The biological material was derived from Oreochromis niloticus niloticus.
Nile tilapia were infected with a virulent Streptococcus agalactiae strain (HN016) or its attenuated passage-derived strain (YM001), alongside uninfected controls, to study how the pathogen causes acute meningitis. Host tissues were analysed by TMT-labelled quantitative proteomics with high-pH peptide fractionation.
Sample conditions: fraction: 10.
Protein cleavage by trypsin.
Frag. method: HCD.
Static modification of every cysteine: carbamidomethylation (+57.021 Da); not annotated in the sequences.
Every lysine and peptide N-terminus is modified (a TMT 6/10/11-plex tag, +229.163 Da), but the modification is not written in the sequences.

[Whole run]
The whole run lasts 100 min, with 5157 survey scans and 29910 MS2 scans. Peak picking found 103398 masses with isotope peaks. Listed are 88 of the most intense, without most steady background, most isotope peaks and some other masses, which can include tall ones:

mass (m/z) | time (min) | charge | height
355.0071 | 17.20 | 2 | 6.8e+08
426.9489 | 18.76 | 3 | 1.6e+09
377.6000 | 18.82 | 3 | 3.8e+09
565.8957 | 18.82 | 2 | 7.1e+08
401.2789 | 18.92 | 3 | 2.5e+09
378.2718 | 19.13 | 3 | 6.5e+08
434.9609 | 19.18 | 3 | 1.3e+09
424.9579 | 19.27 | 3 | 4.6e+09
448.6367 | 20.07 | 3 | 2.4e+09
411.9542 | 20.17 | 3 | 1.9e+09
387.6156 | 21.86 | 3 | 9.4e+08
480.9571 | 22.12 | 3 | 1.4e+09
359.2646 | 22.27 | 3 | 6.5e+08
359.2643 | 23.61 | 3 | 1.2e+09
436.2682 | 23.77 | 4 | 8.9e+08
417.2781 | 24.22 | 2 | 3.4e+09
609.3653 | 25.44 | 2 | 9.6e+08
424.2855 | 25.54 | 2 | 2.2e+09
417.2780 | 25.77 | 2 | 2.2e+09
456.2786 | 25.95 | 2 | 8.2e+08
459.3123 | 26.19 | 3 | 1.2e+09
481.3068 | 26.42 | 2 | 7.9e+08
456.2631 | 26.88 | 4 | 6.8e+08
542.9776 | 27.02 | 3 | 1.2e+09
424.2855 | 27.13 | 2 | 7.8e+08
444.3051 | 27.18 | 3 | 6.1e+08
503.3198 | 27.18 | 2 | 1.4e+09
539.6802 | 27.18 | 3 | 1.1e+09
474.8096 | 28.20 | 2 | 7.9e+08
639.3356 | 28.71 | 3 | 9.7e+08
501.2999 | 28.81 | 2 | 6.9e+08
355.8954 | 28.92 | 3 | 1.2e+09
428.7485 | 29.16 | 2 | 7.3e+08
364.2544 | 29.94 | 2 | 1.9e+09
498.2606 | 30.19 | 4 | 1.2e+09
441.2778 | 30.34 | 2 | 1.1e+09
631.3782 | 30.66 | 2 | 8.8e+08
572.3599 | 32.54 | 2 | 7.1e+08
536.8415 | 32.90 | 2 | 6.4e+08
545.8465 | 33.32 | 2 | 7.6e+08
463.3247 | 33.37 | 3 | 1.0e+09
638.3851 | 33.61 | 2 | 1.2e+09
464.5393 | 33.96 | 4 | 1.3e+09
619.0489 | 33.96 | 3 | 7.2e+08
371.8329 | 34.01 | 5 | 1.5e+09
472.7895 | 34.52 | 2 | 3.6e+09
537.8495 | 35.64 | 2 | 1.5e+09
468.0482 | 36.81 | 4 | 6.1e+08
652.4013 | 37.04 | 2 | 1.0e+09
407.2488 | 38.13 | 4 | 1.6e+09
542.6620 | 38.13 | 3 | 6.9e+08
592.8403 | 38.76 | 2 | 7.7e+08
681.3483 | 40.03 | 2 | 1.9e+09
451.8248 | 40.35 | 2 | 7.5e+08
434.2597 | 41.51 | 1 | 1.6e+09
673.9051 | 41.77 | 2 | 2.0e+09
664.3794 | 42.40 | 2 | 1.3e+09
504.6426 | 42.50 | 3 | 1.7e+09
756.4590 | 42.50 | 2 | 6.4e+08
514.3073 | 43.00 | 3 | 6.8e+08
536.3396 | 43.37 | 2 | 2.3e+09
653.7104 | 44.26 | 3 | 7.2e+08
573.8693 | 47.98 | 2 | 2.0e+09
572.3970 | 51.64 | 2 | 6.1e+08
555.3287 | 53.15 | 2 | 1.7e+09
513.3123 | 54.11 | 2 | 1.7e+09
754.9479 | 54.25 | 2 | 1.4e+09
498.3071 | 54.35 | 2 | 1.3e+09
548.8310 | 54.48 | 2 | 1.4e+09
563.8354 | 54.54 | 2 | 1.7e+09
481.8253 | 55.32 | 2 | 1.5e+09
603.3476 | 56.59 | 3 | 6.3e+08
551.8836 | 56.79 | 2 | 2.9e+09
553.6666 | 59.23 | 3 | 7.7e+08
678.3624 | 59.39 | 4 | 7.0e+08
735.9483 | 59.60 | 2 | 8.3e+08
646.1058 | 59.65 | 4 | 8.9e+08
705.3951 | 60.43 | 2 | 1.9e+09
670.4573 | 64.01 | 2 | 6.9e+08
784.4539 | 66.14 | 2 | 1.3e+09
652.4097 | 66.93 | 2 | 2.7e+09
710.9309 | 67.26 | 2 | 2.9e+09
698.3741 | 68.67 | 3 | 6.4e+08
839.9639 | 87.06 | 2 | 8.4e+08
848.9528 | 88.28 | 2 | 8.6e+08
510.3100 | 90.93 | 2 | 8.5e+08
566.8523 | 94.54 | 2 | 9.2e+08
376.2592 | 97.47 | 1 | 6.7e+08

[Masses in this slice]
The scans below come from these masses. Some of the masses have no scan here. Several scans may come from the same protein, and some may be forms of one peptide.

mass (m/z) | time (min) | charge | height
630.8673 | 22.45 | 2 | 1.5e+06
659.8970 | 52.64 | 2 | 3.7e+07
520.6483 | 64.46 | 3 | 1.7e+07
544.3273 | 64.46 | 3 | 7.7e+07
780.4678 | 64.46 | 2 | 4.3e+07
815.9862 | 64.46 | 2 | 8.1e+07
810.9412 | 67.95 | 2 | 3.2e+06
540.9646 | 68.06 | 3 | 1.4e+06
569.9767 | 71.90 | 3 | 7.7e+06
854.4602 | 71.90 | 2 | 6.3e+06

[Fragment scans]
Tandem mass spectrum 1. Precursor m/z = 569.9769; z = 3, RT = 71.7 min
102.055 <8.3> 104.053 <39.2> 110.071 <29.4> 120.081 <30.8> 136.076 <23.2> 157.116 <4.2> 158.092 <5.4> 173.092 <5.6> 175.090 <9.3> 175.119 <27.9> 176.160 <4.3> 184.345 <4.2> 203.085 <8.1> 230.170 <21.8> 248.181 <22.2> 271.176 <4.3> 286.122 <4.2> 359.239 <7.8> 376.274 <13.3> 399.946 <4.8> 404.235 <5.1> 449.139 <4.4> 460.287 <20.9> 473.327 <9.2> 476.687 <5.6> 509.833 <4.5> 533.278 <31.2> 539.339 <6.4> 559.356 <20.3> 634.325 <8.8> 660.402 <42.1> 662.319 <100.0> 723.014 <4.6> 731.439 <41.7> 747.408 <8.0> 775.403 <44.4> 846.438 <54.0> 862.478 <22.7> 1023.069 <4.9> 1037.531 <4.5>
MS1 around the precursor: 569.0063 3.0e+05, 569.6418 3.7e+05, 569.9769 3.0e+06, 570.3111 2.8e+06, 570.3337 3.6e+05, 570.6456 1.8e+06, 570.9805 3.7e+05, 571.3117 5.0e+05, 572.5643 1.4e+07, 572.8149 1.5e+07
Possible identities:
* SSEEIAMATVTALR [very high, 99%]
From: Fructose-bisphosphate aldolase (ALDOC, A0A669BD16)
Peak assignments: y1 (175.119), y3 (359.239), y4 (460.287), y5 (559.356), y6 (660.402), y7 (731.439), y8 (862.478), b2 (404.235), b3 (533.278), b4 (662.319), b5 (775.403), b6 (846.438), y1-NH3 (158.092), y2-NH3 (271.176), a4 (634.325), a5 (747.408), AT internal (173.092), AM-CO internal (175.090), AM internal (203.085), E immonium (102.055), M immonium (104.053), intact tag (230.170)

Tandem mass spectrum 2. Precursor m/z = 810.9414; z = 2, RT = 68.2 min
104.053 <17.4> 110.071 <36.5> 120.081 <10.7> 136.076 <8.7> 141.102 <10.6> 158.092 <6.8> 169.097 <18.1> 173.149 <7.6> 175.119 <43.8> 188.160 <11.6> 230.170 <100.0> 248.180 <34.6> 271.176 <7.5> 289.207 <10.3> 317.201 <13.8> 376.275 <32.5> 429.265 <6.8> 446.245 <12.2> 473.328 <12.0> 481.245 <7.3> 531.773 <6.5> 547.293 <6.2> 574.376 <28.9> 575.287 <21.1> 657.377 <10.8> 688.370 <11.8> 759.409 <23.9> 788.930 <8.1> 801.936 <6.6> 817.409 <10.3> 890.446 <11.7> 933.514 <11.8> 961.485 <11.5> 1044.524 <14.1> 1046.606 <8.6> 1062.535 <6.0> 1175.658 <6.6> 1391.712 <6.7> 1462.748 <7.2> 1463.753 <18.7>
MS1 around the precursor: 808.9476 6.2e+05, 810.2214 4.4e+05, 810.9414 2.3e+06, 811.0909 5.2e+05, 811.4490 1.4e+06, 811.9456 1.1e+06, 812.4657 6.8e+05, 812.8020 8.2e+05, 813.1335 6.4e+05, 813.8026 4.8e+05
Relative to scan 1, this peptide measures about 87.04 Da lighter. Recurring here: that scan's y1. Shifted by that mass: that scan's b2 to 317.201 (b1 here), b3 to 446.245 (b2 here), b4 to 575.287 (b3 here), b5 to 688.370 (b4 here), b6 to 759.409 (b5 here).
Possible identities:
* SEEIAMATVTALR [very high, 99%]
From: Fructose-bisphosphate aldolase (ALDOC, A0A669BD16)
Peak assignments: y1 (175.119), y9 (933.514), y10 (1046.606), b1 (317.201), b2 (446.245), b3 (575.287), b4 (688.370), b5 (759.409), b6 (890.446), b7 (961.485), b8 (1062.535), y1-NH3 (158.092), y2-NH3 (271.176), b8-H2O (1044.524), a1 (289.207), a3 (547.293), precursor-H2O^2+ (801.936), M immonium (104.053), intact tag (230.170)

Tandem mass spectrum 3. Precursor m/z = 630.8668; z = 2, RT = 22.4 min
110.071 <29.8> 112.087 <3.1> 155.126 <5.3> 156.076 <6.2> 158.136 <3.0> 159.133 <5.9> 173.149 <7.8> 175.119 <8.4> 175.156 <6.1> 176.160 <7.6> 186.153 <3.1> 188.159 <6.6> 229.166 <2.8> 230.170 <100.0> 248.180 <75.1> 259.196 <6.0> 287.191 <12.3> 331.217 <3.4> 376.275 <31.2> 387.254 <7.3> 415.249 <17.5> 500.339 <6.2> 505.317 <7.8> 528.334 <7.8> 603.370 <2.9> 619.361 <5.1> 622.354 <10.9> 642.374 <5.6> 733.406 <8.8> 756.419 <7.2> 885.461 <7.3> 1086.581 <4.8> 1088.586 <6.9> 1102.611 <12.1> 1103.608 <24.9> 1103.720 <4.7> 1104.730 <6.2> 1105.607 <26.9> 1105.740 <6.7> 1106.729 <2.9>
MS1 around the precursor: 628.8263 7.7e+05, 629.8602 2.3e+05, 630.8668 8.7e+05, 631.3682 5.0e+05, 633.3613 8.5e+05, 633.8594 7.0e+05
Possible identities:
* GQLNNEK [very high, 99%]
From: Fructose-bisphosphate aldolase (ALDOC, A0A669BD16)
Peak assignments: y1 (376.275), y2 (505.317), y3 (619.361), y4 (733.406), b1 (287.191), b2 (415.249), b3 (528.334), b4 (642.374), b5 (756.419), b6 (885.461), a1 (259.196), a2 (387.254), a3 (500.339), precursor-NH3^2+ (622.354), intact tag (230.170)

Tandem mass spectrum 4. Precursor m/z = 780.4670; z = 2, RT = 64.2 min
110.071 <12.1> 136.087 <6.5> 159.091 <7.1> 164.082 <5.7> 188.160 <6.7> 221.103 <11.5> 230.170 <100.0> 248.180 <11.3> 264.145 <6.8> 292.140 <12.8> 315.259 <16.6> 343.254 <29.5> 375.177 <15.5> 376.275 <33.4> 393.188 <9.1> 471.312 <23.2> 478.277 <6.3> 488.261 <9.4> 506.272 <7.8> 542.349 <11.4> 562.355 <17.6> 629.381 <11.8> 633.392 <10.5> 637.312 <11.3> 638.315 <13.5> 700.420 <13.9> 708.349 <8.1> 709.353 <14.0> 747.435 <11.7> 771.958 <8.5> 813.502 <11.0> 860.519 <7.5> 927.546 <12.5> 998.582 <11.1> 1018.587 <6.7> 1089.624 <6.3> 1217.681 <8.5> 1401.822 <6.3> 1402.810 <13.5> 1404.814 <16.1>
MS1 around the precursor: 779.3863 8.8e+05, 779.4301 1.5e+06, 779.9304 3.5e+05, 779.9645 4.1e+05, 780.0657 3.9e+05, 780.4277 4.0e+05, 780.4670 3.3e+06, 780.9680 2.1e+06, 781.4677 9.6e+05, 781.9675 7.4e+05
Possible identities:
* LQASALNAWK [very high, 99%]
From: Fructose-bisphosphate aldolase (ALDOC, A0A669BD16)
Peak assignments: y1 (376.275), y2 (562.355), y3 (633.392), y4 (747.435), y5 (860.519), y7 (1018.587), y8 (1089.624), y9 (1217.681), b1 (343.254), b2 (471.312), b3 (542.349), b4 (629.381), b5 (700.420), b6 (813.502), b7 (927.546), b8 (998.582), a1 (315.259), precursor-NH3^2+ (771.958), W immonium (159.091), intact tag (230.170)

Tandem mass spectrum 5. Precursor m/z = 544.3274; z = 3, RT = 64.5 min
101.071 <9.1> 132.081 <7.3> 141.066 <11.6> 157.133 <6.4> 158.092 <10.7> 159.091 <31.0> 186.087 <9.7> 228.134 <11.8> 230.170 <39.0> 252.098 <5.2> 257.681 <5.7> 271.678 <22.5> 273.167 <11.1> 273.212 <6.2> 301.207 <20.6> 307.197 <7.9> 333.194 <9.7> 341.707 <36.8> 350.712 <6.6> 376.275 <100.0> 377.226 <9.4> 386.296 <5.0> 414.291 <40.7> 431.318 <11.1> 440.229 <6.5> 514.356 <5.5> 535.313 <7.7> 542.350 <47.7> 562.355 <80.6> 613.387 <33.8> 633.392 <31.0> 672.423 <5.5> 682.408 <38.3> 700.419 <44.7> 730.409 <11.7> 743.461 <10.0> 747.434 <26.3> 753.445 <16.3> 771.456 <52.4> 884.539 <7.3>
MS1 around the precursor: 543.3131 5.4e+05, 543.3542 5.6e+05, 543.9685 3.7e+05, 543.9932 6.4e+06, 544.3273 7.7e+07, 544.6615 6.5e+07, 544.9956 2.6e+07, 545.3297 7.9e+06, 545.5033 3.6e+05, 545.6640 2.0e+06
Against scan 4, this peptide measures about 71.04 Da heavier. The two peak together, so the shorter may have broken off the longer in the ion source. The peaks in common include that scan's y1, y2, y3 and y4. Moved by the same mass: scan 4's b1 to 414.291 (b2 here), b2 to 542.350 (b3 here), b3 to 613.387 (b4 here), b4 to 700.419 (b5 here), b5 to 771.456 (b6 here).
Possible identities:
* ALQASALNAWK [very high, 99%]
From: Fructose-bisphosphate aldolase (ALDOC, A0A669BD16)
Peak assignments: y1 (376.275), y2 (562.355), y3 (633.392), y4 (747.434), b1 (301.207), b2 (414.291), b3 (542.350), b4 (613.387), b5 (700.419), b6 (771.456), b7 (884.539), y2-NH3^2+ (273.167), y4-NH3 (730.409), b5-H2O (682.408), b6-H2O (753.445), a1 (273.212), a2 (386.296), a3 (514.356), a5 (672.423), a6 (743.461), NA-CO internal (158.092), NA internal (186.087), LN internal (228.134), Q immonium (101.071), W immonium (159.091), intact tag (230.170)

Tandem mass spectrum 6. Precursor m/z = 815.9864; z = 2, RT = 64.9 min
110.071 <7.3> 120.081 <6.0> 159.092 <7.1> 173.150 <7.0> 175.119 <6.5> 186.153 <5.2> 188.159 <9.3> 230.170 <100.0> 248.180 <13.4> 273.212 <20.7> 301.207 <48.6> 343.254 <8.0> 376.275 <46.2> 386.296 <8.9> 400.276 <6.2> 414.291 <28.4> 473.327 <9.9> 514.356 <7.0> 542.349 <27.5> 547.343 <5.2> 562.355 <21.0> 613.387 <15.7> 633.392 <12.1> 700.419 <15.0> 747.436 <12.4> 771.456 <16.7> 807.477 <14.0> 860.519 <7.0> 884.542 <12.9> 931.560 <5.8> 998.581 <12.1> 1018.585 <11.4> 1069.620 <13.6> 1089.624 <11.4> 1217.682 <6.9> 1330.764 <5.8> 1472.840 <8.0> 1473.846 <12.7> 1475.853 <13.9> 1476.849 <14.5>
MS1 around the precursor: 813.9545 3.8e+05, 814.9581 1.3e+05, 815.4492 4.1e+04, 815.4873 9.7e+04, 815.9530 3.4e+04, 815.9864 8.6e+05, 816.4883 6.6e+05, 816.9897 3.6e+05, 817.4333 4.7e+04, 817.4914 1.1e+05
Same neutral mass as scan 5, in a different charge state and at about the same time. Recurring here: that scan's b4, b5, b6, b7, y1, y2, y3 and y4.
Possible identities:
* ALQASALNAWK [very high, 99%]
From: Fructose-bisphosphate aldolase (ALDOC, A0A669BD16)
Peak assignments: y1 (376.275), y2 (562.355), y3 (633.392), y4 (747.436), y5 (860.519), y6 (931.560), y7 (1018.585), y8 (1089.624), y9 (1217.682), y10 (1330.764), b1 (301.207), b2 (414.291), b3 (542.349), b4 (613.387), b5 (700.419), b6 (771.456), b7 (884.542), b8 (998.581), b9 (1069.620), a1 (273.212), a2 (386.296), a3 (514.356), precursor-NH3^2+ (807.477), W immonium (159.092), intact tag (230.170)

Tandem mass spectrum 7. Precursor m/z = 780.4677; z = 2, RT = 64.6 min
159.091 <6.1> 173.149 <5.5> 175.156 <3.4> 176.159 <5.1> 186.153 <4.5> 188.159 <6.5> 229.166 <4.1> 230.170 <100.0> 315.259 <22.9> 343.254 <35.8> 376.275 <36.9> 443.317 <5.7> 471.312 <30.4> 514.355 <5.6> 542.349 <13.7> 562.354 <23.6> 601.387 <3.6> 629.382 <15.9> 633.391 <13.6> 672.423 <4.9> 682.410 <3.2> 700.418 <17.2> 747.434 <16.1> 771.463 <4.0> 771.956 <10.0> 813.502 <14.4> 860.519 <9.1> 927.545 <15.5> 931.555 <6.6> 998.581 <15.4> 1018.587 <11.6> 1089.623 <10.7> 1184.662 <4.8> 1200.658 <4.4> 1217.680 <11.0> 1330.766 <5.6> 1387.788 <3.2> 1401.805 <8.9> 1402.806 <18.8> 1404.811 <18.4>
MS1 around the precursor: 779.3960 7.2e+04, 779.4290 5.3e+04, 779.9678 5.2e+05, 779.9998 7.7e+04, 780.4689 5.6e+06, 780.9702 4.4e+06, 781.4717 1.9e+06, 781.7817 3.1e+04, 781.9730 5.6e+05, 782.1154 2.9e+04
The same precursor as scan 4 and at about the same time. Recurring here: scan 4's y1, y2, y3, y4, y5, y7, y8 and y9.
Possible identities:
* LQASALNAWK [very high, 99%]
From: Fructose-bisphosphate aldolase (ALDOC, A0A669BD16)
Peak assignments: y1 (376.275), y2 (562.354), y3 (633.391), y4 (747.434), y5 (860.519), y6 (931.555), y7 (1018.587), y8 (1089.623), y9 (1217.680), b1 (343.254), b2 (471.312), b3 (542.349), b4 (629.382), b5 (700.418), b6 (813.502), b7 (927.545), b8 (998.581), b9 (1184.662), y9-NH3 (1200.658), b5-H2O (682.410), a1 (315.259), a2 (443.317), a3 (514.355), a4 (601.387), a5 (672.423), precursor-H2O^2+ (771.463), precursor-NH3^2+ (771.956), W immonium (159.091), intact tag (230.170)

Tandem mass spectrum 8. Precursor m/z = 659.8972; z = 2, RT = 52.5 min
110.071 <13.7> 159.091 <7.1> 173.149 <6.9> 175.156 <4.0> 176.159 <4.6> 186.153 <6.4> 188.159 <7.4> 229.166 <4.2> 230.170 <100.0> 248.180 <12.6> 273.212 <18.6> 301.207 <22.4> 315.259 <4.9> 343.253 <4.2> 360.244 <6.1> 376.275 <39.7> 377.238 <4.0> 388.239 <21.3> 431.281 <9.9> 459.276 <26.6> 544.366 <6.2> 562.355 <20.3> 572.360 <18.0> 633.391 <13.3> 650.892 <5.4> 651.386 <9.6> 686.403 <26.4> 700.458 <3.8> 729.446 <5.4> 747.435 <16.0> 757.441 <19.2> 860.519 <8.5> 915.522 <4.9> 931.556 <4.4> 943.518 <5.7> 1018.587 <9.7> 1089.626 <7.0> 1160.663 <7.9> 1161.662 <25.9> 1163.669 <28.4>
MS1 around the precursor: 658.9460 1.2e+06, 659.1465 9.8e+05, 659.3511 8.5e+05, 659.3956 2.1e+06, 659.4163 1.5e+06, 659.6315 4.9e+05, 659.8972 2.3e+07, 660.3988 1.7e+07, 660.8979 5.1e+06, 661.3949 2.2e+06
Against scan 4, the neutral mass is about 241.14 Da lighter. Shared peaks include scan 4's y1, y2, y3, y4, y5 and y7. Shifted by that mass: scan 4's b3 to 301.207 (b1 here), b4 to 388.239 (b2 here), b5 to 459.276 (b3 here), b6 to 572.360 (b4 here), b7 to 686.403 (b5 here).
Possible identities:
* ASALNAWK [very high, 99%]
From: Fructose-bisphosphate aldolase (ALDOC, A0A669BD16)
Peak assignments: y1 (376.275), y2 (562.355), y3 (633.391), y4 (747.435), y5 (860.519), y6 (931.556), y7 (1018.587), b1 (301.207), b2 (388.239), b3 (459.276), b4 (572.360), b5 (686.403), b6 (757.441), b7 (943.518), a1 (273.212), a2 (360.244), a3 (431.281), a4 (544.366), a6 (729.446), a7 (915.522), precursor-H2O^2+ (650.892), precursor-NH3^2+ (651.386), W immonium (159.091), intact tag (230.170)

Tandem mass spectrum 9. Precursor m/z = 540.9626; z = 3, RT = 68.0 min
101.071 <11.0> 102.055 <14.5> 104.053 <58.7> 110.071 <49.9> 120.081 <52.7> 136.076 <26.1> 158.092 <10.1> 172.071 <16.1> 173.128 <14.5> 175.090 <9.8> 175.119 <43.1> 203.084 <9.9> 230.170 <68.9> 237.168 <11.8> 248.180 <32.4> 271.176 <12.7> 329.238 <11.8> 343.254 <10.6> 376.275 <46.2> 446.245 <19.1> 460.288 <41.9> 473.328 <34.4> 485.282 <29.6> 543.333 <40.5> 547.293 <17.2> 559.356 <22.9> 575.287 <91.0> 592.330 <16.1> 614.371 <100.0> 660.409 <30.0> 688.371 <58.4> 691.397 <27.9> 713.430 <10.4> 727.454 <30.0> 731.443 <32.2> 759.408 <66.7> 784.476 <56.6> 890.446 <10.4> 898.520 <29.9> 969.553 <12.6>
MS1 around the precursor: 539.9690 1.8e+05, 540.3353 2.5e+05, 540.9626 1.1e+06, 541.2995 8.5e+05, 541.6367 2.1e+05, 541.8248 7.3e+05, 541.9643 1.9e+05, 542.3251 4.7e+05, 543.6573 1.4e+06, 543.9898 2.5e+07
The same neutral mass as scan 2, in a different charge state and at about the same time. The peaks in common include that scan's b2, b3, b4, b5, b6 and y1.
Possible identities:
* SEEIAMATVTALR [very high, 99%]
From: Fructose-bisphosphate aldolase (ALDOC, A0A669BD16)
Peak assignments: y1 (175.119), y4 (460.288), y5 (559.356), y6 (660.409), y7 (731.443), b2 (446.245), b3 (575.287), b4 (688.371), b5 (759.408), b6 (890.446), y1-NH3 (158.092), y2-NH3 (271.176), y7-H2O (713.430), a3 (547.293), AM-CO internal (175.090), AM internal (203.084), E immonium (102.055), M immonium (104.053), intact tag (230.170)

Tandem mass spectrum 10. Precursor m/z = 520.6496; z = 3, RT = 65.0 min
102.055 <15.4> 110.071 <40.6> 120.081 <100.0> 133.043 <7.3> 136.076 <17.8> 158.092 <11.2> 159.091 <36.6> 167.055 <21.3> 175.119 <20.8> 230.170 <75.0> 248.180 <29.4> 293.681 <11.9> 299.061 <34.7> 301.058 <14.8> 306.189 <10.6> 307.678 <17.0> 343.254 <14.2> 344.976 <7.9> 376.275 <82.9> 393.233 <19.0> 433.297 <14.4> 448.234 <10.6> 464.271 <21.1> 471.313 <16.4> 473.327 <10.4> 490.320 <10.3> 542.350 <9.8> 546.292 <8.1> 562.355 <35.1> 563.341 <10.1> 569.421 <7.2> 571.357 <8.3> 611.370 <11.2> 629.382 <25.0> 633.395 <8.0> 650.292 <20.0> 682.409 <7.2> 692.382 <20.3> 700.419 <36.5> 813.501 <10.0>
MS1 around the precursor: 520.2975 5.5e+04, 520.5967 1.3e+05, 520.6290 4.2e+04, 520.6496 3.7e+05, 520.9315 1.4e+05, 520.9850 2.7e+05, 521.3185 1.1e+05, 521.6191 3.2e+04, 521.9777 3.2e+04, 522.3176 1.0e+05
The same neutral mass as scan 7, at another charge and at about the same time. The peaks in common include scan 7's b2, b3, b4, b5, b6, y1, y2 and y3.
Possible identities:
* LQASALNAWK [very high, 99%]
From: Fructose-bisphosphate aldolase (ALDOC, A0A669BD16)
Peak assignments: y1 (376.275), y2 (562.355), y3 (633.395), b1 (343.254), b2 (471.313), b3 (542.350), b4 (629.382), b5 (700.419), b6 (813.501), b4-H2O (611.370), b5-H2O (682.409), W immonium (159.091), intact tag (230.170)

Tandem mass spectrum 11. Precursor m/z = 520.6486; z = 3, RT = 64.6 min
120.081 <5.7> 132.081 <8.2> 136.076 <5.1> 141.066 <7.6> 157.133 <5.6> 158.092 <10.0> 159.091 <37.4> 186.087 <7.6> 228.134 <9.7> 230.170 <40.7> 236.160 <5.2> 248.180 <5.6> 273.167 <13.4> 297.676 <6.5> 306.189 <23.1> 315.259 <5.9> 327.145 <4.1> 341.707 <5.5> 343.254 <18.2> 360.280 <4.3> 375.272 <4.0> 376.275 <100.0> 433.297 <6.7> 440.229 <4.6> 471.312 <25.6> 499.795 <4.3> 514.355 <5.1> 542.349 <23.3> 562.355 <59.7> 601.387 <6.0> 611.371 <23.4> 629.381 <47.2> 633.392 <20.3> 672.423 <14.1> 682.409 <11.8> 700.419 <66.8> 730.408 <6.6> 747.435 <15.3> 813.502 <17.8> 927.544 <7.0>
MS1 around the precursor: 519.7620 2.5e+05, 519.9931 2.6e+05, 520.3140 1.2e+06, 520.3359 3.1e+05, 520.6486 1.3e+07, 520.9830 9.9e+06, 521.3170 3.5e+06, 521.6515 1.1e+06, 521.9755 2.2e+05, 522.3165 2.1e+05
Same precursor as scan 10 and at about the same time. The peaks in common include scan 10's b2, b3, b4, b5, b6, y1, y2 and y3.
Possible identities:
* LQASALNAWK [very high, 99%]
From: Fructose-bisphosphate aldolase (ALDOC, A0A669BD16)
Peak assignments: y1 (376.275), y2 (562.355), y3 (633.392), y4 (747.435), b1 (343.254), b2 (471.312), b3 (542.349), b4 (629.381), b5 (700.419), b6 (813.502), b7 (927.544), y2-NH3^2+ (273.167), y4-NH3 (730.408), b4-H2O (611.371), b5-H2O (682.409), a1 (315.259), a3 (514.355), a4 (601.387), a5 (672.423), NA-CO internal (158.092), NA internal (186.087), LN internal (228.134), W immonium (159.091), intact tag (230.170)

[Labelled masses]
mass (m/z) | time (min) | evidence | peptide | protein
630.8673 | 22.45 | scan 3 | GQLNNEK | ALDOC
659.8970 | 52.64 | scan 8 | ASALNAWK | ALDOC
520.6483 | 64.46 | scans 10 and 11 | LQASALNAWK | ALDOC
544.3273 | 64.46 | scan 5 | ALQASALNAWK | ALDOC
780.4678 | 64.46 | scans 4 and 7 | LQASALNAWK | ALDOC
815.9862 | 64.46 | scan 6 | ALQASALNAWK | ALDOC
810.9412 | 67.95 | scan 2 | SEEIAMATVTALR | ALDOC
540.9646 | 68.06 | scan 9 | SEEIAMATVTALR | ALDOC
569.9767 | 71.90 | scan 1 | SSEEIAMATVTALR | ALDOC
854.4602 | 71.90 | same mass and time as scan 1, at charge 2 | SSEEIAMATVTALR | ALDOC

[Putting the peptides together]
- Scans 1, 2, 3, 4, 5, 6, 7, 8, 9, 10 and 11: 6 peptides of Fructose-bisphosphate aldolase (ALDOC, A0A669BD16). These scans cover residues 304-317 and 364-381 of its 422 residues.